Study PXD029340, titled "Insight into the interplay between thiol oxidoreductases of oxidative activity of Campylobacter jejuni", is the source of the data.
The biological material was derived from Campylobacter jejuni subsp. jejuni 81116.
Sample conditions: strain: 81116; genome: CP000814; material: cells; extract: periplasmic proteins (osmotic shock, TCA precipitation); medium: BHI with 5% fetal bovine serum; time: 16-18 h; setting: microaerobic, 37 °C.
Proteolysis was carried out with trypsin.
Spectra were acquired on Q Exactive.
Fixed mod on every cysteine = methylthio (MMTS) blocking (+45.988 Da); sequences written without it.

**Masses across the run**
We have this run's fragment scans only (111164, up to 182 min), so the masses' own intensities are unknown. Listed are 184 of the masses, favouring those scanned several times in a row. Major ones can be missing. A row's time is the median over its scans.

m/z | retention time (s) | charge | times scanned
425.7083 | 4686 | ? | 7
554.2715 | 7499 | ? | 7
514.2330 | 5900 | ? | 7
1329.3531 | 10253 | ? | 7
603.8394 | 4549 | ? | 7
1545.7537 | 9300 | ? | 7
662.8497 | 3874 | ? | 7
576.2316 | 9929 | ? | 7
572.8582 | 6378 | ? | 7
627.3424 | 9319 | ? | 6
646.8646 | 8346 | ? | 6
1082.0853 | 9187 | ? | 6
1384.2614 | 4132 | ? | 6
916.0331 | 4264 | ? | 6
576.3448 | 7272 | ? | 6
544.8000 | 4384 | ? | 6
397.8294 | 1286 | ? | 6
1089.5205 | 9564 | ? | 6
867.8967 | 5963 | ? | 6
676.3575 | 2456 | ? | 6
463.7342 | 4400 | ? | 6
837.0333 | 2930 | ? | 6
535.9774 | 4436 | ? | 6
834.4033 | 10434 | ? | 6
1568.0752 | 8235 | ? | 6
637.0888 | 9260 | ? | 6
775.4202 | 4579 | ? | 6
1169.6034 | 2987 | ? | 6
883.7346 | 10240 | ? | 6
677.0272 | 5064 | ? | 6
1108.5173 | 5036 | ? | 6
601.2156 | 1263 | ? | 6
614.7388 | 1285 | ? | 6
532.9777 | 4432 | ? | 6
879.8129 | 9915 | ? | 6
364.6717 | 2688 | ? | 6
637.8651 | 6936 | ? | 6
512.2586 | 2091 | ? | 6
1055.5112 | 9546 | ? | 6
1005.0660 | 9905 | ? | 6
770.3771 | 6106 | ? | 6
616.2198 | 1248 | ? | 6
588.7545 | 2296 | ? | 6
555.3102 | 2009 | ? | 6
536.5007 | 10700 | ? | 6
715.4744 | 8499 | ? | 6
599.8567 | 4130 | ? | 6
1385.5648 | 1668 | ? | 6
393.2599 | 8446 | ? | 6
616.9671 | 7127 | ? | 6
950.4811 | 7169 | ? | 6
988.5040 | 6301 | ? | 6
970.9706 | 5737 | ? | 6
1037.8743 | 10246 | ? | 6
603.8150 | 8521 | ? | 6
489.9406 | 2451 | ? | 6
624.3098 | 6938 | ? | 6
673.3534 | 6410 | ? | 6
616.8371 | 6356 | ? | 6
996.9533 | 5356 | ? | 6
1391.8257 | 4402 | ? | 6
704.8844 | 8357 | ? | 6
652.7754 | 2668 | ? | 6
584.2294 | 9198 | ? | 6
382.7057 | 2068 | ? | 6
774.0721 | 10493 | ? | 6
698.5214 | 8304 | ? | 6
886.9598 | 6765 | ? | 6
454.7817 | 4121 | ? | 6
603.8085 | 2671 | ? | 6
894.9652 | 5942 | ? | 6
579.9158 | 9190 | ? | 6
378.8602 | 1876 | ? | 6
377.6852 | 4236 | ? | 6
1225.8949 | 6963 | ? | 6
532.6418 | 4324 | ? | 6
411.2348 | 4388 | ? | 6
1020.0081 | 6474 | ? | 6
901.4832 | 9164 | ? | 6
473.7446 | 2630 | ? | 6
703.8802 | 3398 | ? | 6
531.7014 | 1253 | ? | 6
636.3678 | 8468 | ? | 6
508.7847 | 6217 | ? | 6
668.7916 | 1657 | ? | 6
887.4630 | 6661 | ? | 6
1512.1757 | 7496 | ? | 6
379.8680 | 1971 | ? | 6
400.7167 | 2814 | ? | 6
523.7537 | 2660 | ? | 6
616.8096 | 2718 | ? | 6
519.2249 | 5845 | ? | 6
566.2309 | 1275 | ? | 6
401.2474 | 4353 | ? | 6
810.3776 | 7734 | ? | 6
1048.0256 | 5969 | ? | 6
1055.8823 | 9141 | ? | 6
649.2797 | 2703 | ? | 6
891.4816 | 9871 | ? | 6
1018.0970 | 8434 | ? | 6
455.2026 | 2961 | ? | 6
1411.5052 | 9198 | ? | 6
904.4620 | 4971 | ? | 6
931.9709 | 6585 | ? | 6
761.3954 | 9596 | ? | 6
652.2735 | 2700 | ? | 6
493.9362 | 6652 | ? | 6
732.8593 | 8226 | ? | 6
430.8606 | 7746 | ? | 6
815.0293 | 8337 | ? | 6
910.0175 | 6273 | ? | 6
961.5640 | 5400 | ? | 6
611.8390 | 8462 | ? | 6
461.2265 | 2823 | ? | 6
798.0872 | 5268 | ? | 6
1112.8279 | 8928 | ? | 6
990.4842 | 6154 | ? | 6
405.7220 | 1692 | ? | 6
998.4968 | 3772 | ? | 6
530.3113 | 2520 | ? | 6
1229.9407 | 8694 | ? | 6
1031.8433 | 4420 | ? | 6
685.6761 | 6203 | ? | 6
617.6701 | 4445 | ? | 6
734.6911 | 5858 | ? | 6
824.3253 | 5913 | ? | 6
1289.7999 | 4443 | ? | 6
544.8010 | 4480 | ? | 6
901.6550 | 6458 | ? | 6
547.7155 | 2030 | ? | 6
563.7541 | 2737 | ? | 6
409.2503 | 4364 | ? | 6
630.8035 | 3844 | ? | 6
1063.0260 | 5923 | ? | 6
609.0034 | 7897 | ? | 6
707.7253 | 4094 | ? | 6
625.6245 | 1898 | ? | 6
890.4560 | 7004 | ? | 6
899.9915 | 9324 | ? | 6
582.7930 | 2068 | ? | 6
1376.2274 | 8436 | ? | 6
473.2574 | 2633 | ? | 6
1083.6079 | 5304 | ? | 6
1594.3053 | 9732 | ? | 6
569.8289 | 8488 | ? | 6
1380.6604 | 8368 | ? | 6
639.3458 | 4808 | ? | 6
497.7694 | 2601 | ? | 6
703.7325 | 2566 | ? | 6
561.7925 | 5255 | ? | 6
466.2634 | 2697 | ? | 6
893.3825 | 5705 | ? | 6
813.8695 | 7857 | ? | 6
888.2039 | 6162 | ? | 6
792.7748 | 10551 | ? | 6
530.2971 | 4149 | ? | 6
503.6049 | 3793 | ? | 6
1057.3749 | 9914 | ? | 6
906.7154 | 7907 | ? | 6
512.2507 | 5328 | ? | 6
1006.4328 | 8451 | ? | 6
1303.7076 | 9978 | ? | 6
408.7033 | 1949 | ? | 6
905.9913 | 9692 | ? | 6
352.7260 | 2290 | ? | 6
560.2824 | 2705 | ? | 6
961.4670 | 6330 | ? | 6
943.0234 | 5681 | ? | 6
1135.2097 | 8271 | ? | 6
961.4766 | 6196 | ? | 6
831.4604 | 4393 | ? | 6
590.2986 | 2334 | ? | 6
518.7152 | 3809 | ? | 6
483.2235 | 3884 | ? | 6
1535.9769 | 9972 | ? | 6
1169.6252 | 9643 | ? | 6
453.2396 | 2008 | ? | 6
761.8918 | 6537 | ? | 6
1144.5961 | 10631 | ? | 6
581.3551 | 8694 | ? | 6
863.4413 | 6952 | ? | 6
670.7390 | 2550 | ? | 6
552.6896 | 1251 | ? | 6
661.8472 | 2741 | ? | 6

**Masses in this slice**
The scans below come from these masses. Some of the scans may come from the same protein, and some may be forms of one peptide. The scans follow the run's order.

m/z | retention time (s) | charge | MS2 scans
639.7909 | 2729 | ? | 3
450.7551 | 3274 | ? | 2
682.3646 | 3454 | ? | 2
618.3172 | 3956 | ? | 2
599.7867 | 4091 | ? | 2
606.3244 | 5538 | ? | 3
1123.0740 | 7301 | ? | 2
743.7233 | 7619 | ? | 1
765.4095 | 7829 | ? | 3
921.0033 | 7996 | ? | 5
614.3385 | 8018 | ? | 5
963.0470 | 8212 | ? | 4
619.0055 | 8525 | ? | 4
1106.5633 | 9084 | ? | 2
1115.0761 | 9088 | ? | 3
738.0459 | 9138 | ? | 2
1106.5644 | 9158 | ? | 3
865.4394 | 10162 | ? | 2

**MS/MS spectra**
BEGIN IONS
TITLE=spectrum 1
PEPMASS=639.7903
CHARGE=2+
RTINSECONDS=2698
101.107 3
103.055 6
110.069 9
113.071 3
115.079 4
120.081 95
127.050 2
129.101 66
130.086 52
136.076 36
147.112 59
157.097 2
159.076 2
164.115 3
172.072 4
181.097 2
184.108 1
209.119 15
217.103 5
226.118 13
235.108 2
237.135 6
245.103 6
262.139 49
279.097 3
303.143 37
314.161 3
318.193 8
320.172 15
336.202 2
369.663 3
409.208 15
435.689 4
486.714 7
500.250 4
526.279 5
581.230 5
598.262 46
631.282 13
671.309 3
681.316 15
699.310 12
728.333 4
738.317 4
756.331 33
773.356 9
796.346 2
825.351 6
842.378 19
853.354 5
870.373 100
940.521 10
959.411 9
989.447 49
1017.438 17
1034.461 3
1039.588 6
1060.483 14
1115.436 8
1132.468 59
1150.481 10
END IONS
Ions assigned: 147.11 -> y1, 262.14 -> y2, 409.21 -> y3, 681.32 -> y6, 796.35 -> y7, 959.41 -> y8, 320.17 -> b2, 598.26 -> b4, 699.31 -> b5, 756.33 -> b6, 870.37 -> b7, 435.69 -> b7(2+), 1017.44 -> b8, 1132.47 -> b9, 129.10 -> y1-18, 130.09 -> y1-17, 303.14 -> b2-17, 581.23 -> b4-17, 738.32 -> b6-18, 369.66 -> b6-18(2+), 853.35 -> b7-17, 1115.44 -> b9-17, 671.31 -> a5, 728.33 -> a6, 842.38 -> a7, 989.45 -> a8, 631.28 -> p-17(2+), 159.08 -> internal TG, 172.07 -> internal GN, 279.10 -> internal YD, 101.11 -> K immonium, 120.08 -> F immonium, 136.08 -> Y immonium
Suggested sequence: YRYDTGNFDK (prob. 99%)

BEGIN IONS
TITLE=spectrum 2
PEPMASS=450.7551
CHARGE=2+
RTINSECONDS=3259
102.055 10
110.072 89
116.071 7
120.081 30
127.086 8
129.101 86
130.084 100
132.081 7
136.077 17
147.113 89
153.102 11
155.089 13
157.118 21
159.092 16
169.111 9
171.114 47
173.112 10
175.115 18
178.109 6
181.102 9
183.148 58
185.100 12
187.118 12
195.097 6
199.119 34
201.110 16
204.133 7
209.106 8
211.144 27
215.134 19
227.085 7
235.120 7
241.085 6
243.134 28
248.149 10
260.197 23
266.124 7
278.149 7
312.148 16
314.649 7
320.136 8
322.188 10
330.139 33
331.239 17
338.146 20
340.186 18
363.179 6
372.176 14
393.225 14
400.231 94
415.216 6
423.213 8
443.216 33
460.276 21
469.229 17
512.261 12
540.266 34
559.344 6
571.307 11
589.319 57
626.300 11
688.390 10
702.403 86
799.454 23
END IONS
Ions assigned: 147.11 -> y1, 260.20 -> y2, 460.28 -> y4, 589.32 -> y5, 702.40 -> y6, 799.45 -> y7, 400.23 -> y7(2+), 129.10 -> y1-18, 130.08 -> y1-17, 571.31 -> y5-18, 171.11 -> a2, 340.19 -> internal PLE, 372.18 -> internal LEE, 443.22 -> internal LEEA, 469.23 -> internal PLEE, 540.27 -> internal PLEEA, 102.06 -> E immonium
Suggested sequence: TPLEEAIK (prob. 80%) / TPIEEAIK (prob. 20%)
Mass alone cannot separate the I and L versions.

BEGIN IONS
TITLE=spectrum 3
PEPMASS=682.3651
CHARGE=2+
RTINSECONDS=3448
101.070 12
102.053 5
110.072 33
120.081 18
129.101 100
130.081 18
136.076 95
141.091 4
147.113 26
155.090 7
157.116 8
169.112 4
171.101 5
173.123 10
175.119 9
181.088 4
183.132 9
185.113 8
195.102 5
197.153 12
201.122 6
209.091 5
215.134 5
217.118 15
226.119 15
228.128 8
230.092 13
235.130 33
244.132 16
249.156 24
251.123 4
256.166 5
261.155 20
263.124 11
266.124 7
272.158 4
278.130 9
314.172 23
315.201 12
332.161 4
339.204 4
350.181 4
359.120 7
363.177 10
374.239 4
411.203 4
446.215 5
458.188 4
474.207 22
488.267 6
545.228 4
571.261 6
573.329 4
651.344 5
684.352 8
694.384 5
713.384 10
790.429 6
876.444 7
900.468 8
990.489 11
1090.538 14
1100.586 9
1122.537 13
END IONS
Ions assigned: 147.11 -> y1, 261.16 -> y2, 374.24 -> y3, 651.34 -> y5, 1122.54 -> y9, 713.38 -> b6, 876.44 -> b7, 990.49 -> b8, 129.10 -> y1-18, 244.13 -> y2-17, 339.20 -> b3-17, 359.12 -> internal NDE, 136.08 -> Y immonium
Suggested sequence: KINDELYNINK (prob. 99%)

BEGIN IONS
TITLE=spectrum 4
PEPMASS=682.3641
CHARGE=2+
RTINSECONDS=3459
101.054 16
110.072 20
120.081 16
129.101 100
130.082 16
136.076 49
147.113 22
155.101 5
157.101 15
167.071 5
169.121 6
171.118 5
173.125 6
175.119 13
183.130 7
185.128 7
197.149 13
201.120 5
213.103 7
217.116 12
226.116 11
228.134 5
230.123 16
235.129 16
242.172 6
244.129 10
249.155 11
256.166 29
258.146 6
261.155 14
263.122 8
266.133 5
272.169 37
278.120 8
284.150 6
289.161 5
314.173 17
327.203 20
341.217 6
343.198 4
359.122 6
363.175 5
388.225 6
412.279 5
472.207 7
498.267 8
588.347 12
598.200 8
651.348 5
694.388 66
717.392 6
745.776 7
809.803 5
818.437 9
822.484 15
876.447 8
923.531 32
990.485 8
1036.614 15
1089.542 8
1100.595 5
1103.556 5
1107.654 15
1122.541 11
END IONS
Same precursor as scan 3 and at about the same time. The peaks in common include that scan's b7, b8, y1, y2, y5 and y9.
Ions assigned: 147.11 -> y1, 261.16 -> y2, 651.35 -> y5, 1122.54 -> y9, 876.45 -> b7, 990.49 -> b8, 1103.56 -> b9, 129.10 -> y1-18, 244.13 -> y2-17, 136.08 -> Y immonium
Suggested sequence: KINDELYNINK (prob. 99%)

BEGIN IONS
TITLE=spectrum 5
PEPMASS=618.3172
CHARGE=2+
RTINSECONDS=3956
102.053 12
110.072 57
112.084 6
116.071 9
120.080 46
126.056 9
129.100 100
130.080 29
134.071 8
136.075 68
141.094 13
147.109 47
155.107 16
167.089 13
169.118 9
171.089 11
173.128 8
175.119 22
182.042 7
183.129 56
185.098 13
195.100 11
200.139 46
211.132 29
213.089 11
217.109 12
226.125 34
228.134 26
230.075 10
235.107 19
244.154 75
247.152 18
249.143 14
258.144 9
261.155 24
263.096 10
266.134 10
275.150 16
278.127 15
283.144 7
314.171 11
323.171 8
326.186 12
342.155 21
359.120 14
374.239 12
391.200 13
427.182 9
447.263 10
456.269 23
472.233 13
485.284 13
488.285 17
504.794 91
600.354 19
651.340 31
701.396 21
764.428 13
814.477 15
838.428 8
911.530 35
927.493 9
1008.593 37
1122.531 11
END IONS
Compared with scan 4, the neutral mass is about 128.09 Da lighter. Shared peaks include scan 4's y2, y5 and y9.
Ions assigned: 261.16 -> y2, 374.24 -> y3, 488.29 -> y4, 651.34 -> y5, 764.43 -> y6, 1122.53 -> y9, 228.13 -> b2, 200.14 -> a2, 102.05 -> E immonium, 136.08 -> Y immonium
Suggested sequence: INDELYNINK (prob. 95%)

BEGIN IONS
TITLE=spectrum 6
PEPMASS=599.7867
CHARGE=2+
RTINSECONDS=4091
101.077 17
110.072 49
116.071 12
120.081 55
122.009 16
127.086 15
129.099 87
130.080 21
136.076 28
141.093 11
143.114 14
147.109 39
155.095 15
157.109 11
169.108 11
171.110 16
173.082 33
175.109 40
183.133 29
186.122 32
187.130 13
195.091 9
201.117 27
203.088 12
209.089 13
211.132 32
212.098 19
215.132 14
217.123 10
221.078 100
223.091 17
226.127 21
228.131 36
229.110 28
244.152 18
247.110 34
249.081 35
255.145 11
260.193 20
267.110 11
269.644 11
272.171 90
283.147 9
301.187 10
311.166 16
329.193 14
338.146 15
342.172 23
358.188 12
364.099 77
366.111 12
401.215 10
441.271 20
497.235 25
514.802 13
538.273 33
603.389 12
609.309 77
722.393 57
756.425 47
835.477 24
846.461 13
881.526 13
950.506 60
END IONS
Ions assigned: 272.17 -> y2, 401.22 -> y3, 538.27 -> y4, 609.31 -> y5, 722.39 -> y6, 835.48 -> y7, 950.51 -> y8, 364.10 -> b3, 157.11 -> y1-18, 255.15 -> y2-17, 122.01 -> a1, 221.08 -> a2, 338.15 -> internal AHE, 441.27 -> internal VDLL, 110.07 -> H immonium
Suggested sequence: CVDLLAHEPR (prob. 99%)

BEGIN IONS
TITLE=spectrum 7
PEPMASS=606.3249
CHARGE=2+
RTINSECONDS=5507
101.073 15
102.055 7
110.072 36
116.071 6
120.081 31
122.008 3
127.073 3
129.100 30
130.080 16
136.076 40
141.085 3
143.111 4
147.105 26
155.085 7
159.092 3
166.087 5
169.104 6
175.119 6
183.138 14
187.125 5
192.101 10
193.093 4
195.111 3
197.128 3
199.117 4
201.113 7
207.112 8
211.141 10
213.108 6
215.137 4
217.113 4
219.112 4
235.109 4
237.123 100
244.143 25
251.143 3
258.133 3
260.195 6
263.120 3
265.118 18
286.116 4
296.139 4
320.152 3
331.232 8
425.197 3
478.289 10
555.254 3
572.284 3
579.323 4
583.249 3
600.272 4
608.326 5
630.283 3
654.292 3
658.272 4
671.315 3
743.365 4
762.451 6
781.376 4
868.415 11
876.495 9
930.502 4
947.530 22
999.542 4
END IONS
Ions assigned: 260.20 -> y2, 331.23 -> y3, 762.45 -> y7, 876.50 -> y8, 947.53 -> y9, 265.12 -> b2, 930.50 -> y9-17, 237.12 -> a2, 286.12 -> internal NGN, 120.08 -> F immonium, 136.08 -> Y immonium
Suggested sequence: TYANGNLFALK (prob. 99%)

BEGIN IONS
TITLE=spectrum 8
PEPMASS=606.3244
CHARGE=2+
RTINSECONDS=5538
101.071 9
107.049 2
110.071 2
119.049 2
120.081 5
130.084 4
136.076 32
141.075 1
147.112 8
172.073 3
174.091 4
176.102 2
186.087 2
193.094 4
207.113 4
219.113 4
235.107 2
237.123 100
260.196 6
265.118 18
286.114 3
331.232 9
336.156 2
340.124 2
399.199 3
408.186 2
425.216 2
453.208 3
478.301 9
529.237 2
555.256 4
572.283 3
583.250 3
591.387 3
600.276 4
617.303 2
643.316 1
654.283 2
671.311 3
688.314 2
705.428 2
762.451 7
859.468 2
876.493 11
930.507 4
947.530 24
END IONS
Same precursor as scan 7. Shared peaks include scan 7's b2, y2, y3, y7, y8 and y9.
Ions assigned: 147.11 -> y1, 260.20 -> y2, 331.23 -> y3, 478.30 -> y4, 591.39 -> y5, 705.43 -> y6, 762.45 -> y7, 876.49 -> y8, 947.53 -> y9, 265.12 -> b2, 336.16 -> b3, 130.08 -> y1-17, 859.47 -> y8-17, 930.51 -> y9-17, 237.12 -> a2, 172.07 -> internal NG, 186.09 -> internal AN, 207.11 -> internal YA-28, 219.11 -> internal FA, 235.11 -> internal YA, 286.11 -> internal NGN, 399.20 -> internal NGNL, 120.08 -> F immonium, 136.08 -> Y immonium
Suggested sequence: TYANGNLFALK (prob. 99%)

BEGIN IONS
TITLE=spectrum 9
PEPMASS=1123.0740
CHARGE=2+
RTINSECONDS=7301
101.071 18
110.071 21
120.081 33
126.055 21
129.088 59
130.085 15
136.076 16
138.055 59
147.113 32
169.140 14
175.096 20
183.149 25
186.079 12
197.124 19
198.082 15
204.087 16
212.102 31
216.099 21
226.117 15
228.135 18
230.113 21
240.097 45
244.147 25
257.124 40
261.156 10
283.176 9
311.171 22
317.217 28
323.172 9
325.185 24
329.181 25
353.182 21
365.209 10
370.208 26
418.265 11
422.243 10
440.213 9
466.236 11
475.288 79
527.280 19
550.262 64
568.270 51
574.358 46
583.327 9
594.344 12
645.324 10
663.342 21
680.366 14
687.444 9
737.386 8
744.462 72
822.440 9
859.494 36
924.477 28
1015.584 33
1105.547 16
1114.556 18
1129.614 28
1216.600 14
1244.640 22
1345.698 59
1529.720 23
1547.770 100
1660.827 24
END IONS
Ions assigned: 147.11 -> y1, 317.22 -> y3, 418.27 -> y4, 475.29 -> y5, 574.36 -> y6, 687.44 -> y7, 744.46 -> y8, 859.49 -> y9, 240.10 -> b2, 353.18 -> b3, 130.09 -> y1-17, 212.10 -> a2, 325.19 -> a3, 1114.56 -> p-17(2+), 216.10 -> internal GTG, 329.18 -> internal GTGI, 101.07 -> Q immonium, 120.08 -> F immonium
Suggested sequence: [-17.0265]-QQLNFIWTDSGLDGLVGTGIK (prob. 99%)

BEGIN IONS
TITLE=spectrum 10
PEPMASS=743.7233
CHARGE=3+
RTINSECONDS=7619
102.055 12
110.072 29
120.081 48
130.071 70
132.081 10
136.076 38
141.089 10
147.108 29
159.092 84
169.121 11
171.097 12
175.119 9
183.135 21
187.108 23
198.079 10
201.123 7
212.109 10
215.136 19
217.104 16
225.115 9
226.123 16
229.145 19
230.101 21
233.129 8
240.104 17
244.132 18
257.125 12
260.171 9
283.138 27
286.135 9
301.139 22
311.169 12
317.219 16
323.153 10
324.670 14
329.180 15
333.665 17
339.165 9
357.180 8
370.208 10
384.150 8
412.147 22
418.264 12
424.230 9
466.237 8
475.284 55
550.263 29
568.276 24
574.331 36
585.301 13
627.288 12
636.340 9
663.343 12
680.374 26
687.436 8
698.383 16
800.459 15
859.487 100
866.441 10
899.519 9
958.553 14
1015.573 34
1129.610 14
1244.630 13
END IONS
Ions assigned: 317.22 -> y3, 418.26 -> y4, 475.28 -> y5, 687.44 -> y7, 859.49 -> y9, 958.55 -> y10, 1015.57 -> y11, 1129.61 -> y12, 1244.63 -> y13, 257.13 -> b2, 370.21 -> b3, 585.30 -> b5, 698.38 -> b6, 201.12 -> y4-17(2+), 229.15 -> y5-18(2+), 466.24 -> b4-18, 568.28 -> b5-17, 680.37 -> b6-18, 866.44 -> b7-18, 311.17 -> internal LNT-18, 329.18 -> internal LNT, 159.09 -> W immonium
Suggested sequence: QQLNTIWTDNGVDGLVGTGIK (prob. 99%)

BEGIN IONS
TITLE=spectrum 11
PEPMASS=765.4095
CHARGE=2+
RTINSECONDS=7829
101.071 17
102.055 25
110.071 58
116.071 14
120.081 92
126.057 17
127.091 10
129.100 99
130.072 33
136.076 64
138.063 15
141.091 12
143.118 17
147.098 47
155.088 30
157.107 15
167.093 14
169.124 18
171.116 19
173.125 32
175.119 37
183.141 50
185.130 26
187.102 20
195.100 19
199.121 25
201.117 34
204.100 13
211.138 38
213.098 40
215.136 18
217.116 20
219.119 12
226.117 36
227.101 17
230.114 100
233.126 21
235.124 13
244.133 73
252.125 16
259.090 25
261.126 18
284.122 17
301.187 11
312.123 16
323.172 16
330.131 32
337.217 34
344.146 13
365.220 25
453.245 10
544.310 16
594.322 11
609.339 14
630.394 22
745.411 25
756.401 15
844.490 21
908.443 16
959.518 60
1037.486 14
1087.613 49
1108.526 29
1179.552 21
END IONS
Ions assigned: 175.12 -> y1, 630.39 -> y6, 844.49 -> y8, 959.52 -> y9, 1087.61 -> y10, 544.31 -> y10(2+), 259.09 -> b2, 330.13 -> b3, 157.11 -> y1-18, 312.12 -> b3-18, 102.06 -> a1, 756.40 -> p-18(2+)
Suggested sequence: EEAIKDVDVSGVLR (prob. 99%)

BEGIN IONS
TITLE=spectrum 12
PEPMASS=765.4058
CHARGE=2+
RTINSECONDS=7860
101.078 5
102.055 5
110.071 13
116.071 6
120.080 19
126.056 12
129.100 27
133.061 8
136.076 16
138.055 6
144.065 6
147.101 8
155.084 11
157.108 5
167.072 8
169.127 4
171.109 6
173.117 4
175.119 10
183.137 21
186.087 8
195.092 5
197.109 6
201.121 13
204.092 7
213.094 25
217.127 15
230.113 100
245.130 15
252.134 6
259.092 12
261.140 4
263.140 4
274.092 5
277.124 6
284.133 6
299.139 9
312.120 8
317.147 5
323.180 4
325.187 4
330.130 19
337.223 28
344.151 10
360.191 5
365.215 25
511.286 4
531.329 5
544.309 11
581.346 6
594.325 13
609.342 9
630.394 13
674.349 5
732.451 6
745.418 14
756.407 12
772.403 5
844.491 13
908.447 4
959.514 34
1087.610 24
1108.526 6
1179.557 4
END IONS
Same precursor as scan 11. The peaks in common include scan 11's b2, b3, y1, y6, y8, y9, y10 and y10(2+).
Ions assigned: 175.12 -> y1, 531.33 -> y5, 630.39 -> y6, 745.42 -> y7, 844.49 -> y8, 959.51 -> y9, 1087.61 -> y10, 544.31 -> y10(2+), 259.09 -> b2, 330.13 -> b3, 157.11 -> y1-18, 312.12 -> b3-18, 102.06 -> a1, 756.41 -> p-18(2+)
Suggested sequence: EEAIKDVDVSGVLR (prob. 90%)

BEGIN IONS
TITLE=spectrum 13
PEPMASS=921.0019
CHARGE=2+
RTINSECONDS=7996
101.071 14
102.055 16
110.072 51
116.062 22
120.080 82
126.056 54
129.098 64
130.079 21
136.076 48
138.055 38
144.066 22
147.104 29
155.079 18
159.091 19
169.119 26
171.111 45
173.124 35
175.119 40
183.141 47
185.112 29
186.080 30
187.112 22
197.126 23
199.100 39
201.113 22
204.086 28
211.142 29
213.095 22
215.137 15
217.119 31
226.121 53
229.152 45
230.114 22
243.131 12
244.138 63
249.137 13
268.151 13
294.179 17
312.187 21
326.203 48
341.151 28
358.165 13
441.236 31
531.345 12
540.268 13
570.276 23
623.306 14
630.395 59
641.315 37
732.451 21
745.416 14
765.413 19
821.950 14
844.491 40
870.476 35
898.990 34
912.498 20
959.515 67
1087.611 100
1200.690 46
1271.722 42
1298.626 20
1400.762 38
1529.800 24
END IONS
Relative to scan 11, the neutral mass is about 311.18 Da heavier. Shared peaks include that scan's y1, y6, y8, y9 and y10. Shifted by that mass: that scan's b2 to 570.28 (b5 here), b3 to 641.32 (b6 here).
Ions assigned: 175.12 -> y1, 630.40 -> y6, 745.42 -> y7, 844.49 -> y8, 959.52 -> y9, 1087.61 -> y10, 1200.69 -> y11, 1271.72 -> y12, 1400.76 -> y13, 1529.80 -> y14, 765.41 -> y14(2+), 821.95 -> y15(2+), 870.48 -> y16(2+), 312.19 -> b3, 441.24 -> b4, 570.28 -> b5, 641.32 -> b6, 294.18 -> b3-18, 623.31 -> b6-18, 171.11 -> a2, 912.50 -> p-17(2+), 540.27 -> internal PLEEA, 102.06 -> E immonium
Suggested sequence: TPLEEAIKDVDVSGVLR (prob. 99%)

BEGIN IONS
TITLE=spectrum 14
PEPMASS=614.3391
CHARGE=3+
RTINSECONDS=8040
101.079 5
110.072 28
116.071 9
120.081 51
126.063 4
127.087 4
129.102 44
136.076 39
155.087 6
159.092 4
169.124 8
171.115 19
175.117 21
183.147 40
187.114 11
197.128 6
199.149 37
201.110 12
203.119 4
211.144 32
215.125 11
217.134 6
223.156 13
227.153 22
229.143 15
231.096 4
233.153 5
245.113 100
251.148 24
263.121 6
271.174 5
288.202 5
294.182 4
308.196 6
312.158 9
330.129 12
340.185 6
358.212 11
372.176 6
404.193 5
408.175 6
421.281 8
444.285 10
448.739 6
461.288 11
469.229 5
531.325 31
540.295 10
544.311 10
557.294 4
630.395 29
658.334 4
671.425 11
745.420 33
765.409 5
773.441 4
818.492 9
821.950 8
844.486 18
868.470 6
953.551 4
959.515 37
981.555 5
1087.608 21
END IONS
Same neutral mass as scan 13, in a different charge state. Recurring here: scan 13's y1, y6, y7, y8, y9, y10, y14(2+) and y15(2+).
Ions assigned: 175.12 -> y1, 288.20 -> y2, 444.29 -> y4, 531.33 -> y5, 630.40 -> y6, 745.42 -> y7, 844.49 -> y8, 959.52 -> y9, 1087.61 -> y10, 544.31 -> y10(2+), 765.41 -> y14(2+), 821.95 -> y15(2+), 271.17 -> y2-17, 294.18 -> b3-18, 171.12 -> a2, 330.13 -> internal EEA, 340.19 -> internal PLE, 372.18 -> internal LEE, 469.23 -> internal PLEE
Suggested sequence: TPLEEAIKDVDVSGVLR (prob. 99%)

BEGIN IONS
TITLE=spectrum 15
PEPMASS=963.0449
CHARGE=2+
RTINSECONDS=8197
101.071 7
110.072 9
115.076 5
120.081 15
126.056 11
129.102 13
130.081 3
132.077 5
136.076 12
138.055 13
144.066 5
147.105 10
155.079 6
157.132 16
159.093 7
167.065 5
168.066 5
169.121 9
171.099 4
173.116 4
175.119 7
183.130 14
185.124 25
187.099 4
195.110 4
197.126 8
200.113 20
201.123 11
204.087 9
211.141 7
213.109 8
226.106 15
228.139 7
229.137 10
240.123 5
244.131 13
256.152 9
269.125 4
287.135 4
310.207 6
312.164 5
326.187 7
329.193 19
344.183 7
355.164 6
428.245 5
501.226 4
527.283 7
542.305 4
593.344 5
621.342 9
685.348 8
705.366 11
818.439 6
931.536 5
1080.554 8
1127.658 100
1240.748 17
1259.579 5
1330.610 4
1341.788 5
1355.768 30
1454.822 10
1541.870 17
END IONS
Ions assigned: 175.12 -> y1, 329.19 -> y3, 542.31 -> y5, 705.37 -> y6, 931.54 -> y8, 1127.66 -> y10, 1240.75 -> y11, 1355.77 -> y12, 1541.87 -> y14, 685.35 -> b7, 312.16 -> y3-17, 157.13 -> a2, 197.13 -> internal PV, 269.13 -> internal AQS-18, 287.14 -> internal AQS, 101.07 -> Q immonium, 136.08 -> Y immonium
Suggested sequence: AIAQSVDIPVLLYNVPGR (prob. 99%)

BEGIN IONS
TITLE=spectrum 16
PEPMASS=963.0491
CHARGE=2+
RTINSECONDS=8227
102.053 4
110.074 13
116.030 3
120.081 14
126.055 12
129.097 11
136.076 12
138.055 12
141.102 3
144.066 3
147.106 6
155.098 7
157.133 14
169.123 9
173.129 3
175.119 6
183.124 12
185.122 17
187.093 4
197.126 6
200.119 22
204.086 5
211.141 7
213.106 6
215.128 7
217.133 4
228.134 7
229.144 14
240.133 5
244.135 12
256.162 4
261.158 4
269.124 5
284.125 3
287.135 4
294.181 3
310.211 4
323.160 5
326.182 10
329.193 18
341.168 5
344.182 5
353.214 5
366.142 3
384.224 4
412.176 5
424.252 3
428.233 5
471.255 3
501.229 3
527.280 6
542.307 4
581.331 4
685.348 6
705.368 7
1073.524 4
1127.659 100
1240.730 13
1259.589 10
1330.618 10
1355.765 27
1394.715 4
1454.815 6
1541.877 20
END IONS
Same precursor as scan 15. The peaks in common include scan 15's y1, y3, y5, y6, y10, y11, y12 and y14.
Ions assigned: 175.12 -> y1, 329.19 -> y3, 542.31 -> y5, 705.37 -> y6, 1127.66 -> y10, 1240.73 -> y11, 1355.77 -> y12, 1454.82 -> y13, 1541.88 -> y14, 256.16 -> b3, 384.22 -> b4, 471.26 -> b5, 685.35 -> b7, 157.13 -> a2, 197.13 -> internal PV, 269.12 -> internal AQS-18, 287.14 -> internal AQS, 310.21 -> internal IPV, 136.08 -> Y immonium
Suggested sequence: AIAQSVDIPVLLYNVPGR (prob. 99%)

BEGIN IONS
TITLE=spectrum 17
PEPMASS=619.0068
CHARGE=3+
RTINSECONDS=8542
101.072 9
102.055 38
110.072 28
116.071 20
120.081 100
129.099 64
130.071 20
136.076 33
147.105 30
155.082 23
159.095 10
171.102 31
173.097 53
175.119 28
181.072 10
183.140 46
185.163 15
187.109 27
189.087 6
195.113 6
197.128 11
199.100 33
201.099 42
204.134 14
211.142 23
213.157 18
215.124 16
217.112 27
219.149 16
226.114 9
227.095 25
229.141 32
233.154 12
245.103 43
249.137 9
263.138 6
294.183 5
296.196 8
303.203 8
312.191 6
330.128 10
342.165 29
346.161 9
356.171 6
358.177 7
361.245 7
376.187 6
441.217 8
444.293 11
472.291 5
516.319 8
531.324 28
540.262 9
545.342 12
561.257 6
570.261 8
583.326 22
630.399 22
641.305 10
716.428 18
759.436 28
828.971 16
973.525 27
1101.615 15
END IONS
Ions assigned: 175.12 -> y1, 444.29 -> y4, 531.32 -> y5, 630.40 -> y6, 973.53 -> y9, 1101.62 -> y10, 828.97 -> y15(2+), 312.19 -> b3, 641.31 -> b6, 294.18 -> b3-18, 102.06 -> E immonium
Suggested sequence: TPLEEAIKDIDVSGVLR (prob. 70%) / TPIEEAIKDIDVSGVLR (prob. 15%)
Mass alone cannot separate the I and L versions.

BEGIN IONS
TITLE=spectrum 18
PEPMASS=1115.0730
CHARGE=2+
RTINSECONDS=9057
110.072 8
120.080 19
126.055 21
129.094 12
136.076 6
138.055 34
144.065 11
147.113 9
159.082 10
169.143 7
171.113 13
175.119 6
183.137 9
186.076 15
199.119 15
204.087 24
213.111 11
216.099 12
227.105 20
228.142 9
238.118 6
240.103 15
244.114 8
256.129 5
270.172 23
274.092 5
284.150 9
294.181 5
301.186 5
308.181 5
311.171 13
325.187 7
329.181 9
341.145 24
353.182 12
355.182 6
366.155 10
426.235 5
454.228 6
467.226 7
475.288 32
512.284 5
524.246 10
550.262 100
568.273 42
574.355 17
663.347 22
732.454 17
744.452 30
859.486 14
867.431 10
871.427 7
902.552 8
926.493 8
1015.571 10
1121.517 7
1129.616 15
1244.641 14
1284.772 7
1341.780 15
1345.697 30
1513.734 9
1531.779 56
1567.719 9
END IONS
The same neutral mass as scan 10, in a different charge state, but 24 min later. Shared peaks include scan 10's y5, y9, y11, y12 and y13.
Ions assigned: 147.11 -> y1, 475.29 -> y5, 574.36 -> y6, 744.45 -> y8, 859.49 -> y9, 1015.57 -> y11, 1129.62 -> y12, 1244.64 -> y13, 1345.70 -> y14, 1531.78 -> y15, 353.18 -> b3-17, 467.23 -> b4-17, 568.27 -> b5-17, 867.43 -> b7-17, 216.10 -> internal GTG, 311.17 -> internal LNT-18, 329.18 -> internal LNT
Suggested sequence: QQLNTIWTDNGVDGLVGTGIK (prob. 99%)

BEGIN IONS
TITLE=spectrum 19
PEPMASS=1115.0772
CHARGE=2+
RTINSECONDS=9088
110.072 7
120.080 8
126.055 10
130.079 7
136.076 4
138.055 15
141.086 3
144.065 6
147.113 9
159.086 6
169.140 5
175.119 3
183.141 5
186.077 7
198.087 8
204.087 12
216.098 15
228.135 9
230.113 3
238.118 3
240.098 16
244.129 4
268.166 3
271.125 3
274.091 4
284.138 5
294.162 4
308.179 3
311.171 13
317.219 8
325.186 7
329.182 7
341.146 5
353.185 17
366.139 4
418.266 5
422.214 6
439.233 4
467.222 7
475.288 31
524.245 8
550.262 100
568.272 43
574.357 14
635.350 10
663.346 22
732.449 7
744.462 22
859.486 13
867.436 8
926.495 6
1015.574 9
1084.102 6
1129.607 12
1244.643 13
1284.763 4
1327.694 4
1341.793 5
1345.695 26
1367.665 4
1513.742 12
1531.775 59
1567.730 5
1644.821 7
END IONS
The same neutral mass as scan 10, in a different charge state, but 24 min later. The peaks in common include scan 10's y3, y4, y5, y9, y11 and y13.
Ions assigned: 147.11 -> y1, 317.22 -> y3, 418.27 -> y4, 475.29 -> y5, 574.36 -> y6, 744.46 -> y8, 859.49 -> y9, 1015.57 -> y11, 1244.64 -> y13, 1345.70 -> y14, 1531.78 -> y15, 1327.69 -> y14-18, 240.10 -> b2-17, 353.19 -> b3-17, 467.22 -> b4-17, 568.27 -> b5-17, 867.44 -> b7-17, 198.09 -> internal NT-18, 216.10 -> internal NT, 228.14 -> internal LN, 311.17 -> internal LNT-18, 329.18 -> internal LNT
Suggested sequence: QQLNTIWTDNGVDGLVGTGIK (prob. 99%)

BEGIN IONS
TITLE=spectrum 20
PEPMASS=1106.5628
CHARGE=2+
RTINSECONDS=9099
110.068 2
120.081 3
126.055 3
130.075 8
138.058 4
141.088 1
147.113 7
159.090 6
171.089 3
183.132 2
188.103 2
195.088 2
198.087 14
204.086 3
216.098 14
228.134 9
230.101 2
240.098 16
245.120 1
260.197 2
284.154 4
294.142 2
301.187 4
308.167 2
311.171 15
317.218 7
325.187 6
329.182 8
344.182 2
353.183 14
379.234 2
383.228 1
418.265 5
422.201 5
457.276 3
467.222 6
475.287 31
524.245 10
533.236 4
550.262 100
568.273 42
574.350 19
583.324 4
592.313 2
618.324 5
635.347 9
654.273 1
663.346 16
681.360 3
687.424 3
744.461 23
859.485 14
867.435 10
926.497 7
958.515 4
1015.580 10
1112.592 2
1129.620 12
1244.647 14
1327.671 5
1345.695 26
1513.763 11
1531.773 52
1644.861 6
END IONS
Relative to scan 18, the neutral mass is about 17.02 Da lighter. Shared peaks include scan 18's y6, y8, y9, y11, y12, y13, y14 and y15.
Ions assigned: 147.11 -> y1, 260.20 -> y2, 317.22 -> y3, 418.27 -> y4, 475.29 -> y5, 574.35 -> y6, 744.46 -> y8, 859.49 -> y9, 1015.58 -> y11, 1129.62 -> y12, 1244.65 -> y13, 1345.70 -> y14, 1531.77 -> y15, 1644.86 -> y16, 240.10 -> b2, 353.18 -> b3, 467.22 -> b4, 568.27 -> b5, 681.36 -> b6, 867.44 -> b7, 457.28 -> y5-18, 1112.59 -> y12-17, 1513.76 -> y15-18, 550.26 -> b5-18, 663.35 -> b6-18, 325.19 -> a3, 188.10 -> internal NT-28, 198.09 -> internal NT-18, 216.10 -> internal NT, 228.13 -> internal LN, 311.17 -> internal LNT-18, 329.18 -> internal LNT, 159.09 -> W immonium
Suggested sequence: [-17.0265]-QQLNTIWTDNGVDGLVGTGIK (prob. 99%)

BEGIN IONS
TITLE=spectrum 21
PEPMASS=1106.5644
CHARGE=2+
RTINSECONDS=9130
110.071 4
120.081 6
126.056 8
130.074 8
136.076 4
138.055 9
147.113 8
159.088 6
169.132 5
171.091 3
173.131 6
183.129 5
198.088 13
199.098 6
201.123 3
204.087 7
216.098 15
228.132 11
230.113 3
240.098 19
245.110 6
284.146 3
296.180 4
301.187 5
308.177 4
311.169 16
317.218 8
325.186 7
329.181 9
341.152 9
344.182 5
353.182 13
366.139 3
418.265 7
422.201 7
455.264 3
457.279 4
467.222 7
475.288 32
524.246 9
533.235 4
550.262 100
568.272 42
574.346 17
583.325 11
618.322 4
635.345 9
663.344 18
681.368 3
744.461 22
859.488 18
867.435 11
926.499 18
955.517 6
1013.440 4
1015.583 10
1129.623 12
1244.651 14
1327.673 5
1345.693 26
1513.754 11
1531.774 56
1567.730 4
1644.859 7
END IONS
The same precursor as scan 20. Recurring here: that scan's y8, y9, y11, y12, y13, y14, y15 and y16.
Ions assigned: 147.11 -> y1, 317.22 -> y3, 418.27 -> y4, 475.29 -> y5, 744.46 -> y8, 859.49 -> y9, 1015.58 -> y11, 1129.62 -> y12, 1244.65 -> y13, 1345.69 -> y14, 1531.77 -> y15, 1644.86 -> y16, 240.10 -> b2, 353.18 -> b3, 467.22 -> b4, 568.27 -> b5, 867.44 -> b7, 457.28 -> y5-18, 1327.67 -> y14-18, 1513.75 -> y15-18, 550.26 -> b5-18, 663.34 -> b6-18, 325.19 -> a3, 198.09 -> internal NT-18, 216.10 -> internal NT, 228.13 -> internal LN, 311.17 -> internal LNT-18, 329.18 -> internal LNT
Suggested sequence: [-17.0265]-QQLNTIWTDNGVDGLVGTGIK (prob. 99%)

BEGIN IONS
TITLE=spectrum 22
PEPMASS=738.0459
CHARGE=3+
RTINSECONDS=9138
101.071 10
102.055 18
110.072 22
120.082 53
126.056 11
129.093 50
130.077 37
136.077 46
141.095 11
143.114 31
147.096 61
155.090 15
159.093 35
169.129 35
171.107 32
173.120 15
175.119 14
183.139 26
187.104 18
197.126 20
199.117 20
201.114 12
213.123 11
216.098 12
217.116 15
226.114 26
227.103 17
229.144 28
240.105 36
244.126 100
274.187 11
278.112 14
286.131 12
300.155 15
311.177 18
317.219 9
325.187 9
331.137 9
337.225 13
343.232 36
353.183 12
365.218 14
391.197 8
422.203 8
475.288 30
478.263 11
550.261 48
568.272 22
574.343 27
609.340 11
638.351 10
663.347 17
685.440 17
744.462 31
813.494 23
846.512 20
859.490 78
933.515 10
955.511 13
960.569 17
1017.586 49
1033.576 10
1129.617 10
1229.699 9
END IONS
Same neutral mass as scan 21, at another charge and at about the same time. Recurring here: that scan's b3, b5, y3, y5, y8, y9 and y12.
Ions assigned: 317.22 -> y3, 475.29 -> y5, 744.46 -> y8, 859.49 -> y9, 1129.62 -> y12, 353.18 -> b3, 568.27 -> b5, 229.14 -> y5-18(2+), 550.26 -> b5-18, 663.35 -> b6-18, 325.19 -> a3, 216.10 -> internal GTG, 101.07 -> Q immonium, 159.09 -> W immonium
Suggested sequence: [-17.0265]-QQLNTIWTDNGVDGLVGTGIK (prob. 90%)

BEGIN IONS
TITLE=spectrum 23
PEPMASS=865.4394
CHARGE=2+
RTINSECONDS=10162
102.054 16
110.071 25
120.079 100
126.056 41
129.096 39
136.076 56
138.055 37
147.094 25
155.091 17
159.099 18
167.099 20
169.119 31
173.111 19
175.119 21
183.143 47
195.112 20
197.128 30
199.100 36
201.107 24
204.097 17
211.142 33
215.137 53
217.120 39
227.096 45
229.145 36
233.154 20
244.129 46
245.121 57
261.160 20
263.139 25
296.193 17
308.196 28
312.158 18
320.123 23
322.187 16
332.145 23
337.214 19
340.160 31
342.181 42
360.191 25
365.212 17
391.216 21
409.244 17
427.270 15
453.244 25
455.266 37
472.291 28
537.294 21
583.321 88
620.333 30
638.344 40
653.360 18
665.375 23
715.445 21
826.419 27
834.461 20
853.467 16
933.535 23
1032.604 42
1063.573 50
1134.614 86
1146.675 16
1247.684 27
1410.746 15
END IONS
Ions assigned: 175.12 -> y1, 322.19 -> y2, 1063.57 -> y9, 1134.61 -> y10, 1247.68 -> y11, 1410.75 -> y12, 320.12 -> b3, 102.05 -> E immonium, 120.08 -> F immonium, 136.08 -> Y immonium
Suggested sequence: TAM[+15.9949]YIAGLIESLEFR (prob. 45%) / TAM[+15.9949]YLAGLIESLEFR (prob. 45%)
Mass alone cannot separate the I and L versions.

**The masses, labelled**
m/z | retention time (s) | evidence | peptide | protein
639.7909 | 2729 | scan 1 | YRYDTGNFDK | porA
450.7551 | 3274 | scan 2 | TPLEEAIK (I or L uncertain) | porA
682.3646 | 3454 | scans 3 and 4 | KINDELYNINK | dapA
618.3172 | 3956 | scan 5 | INDELYNINK | dapA
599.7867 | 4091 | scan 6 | CVDLLAHEPR | dapA
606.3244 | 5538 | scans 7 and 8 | TYANGNLFALK | a variant or close relative of porA
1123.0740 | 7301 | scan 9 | [-17.0265]-QQLNFIWTDSGLDGLVGTGIK | a variant or close relative of porA
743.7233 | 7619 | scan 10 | QQLNTIWTDNGVDGLVGTGIK | a variant or close relative of porA
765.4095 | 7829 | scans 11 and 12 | EEAIKDVDVSGVLR | porA
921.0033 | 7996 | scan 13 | TPLEEAIKDVDVSGVLR | porA
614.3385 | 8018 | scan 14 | TPLEEAIKDVDVSGVLR | porA
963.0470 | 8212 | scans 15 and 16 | AIAQSVDIPVLLYNVPGR | dapA
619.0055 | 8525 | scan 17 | TPLEEAIKDIDVSGVLR (I or L uncertain) | a variant or close relative of porA
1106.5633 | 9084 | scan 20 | [-17.0265]-QQLNTIWTDNGVDGLVGTGIK | a variant or close relative of porA
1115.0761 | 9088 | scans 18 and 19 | QQLNTIWTDNGVDGLVGTGIK | a variant or close relative of porA
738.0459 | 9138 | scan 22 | [-17.0265]-QQLNTIWTDNGVDGLVGTGIK | a variant or close relative of porA
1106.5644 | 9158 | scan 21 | [-17.0265]-QQLNTIWTDNGVDGLVGTGIK | a variant or close relative of porA
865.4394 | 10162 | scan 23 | TAM[+15.9949]YIAGLIESLEFR (I or L uncertain) | dapA

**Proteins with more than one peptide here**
- Scans 1, 2, 7, 8, 9, 10, 11, 12, 13, 14, 17, 18, 19, 20, 21 and 22: 8 peptides of Major outer membrane protein (porA, P80672) or of its close relatives.
- Scans 3, 4, 5, 6, 15, 16 and 23: 5 peptides of 4-hydroxy-tetrahydrodipicolinate synthase (dapA, A8FLL9). These scans cover residues 125-142, 175-184, 235-245 and 258-272 of its 298 residues.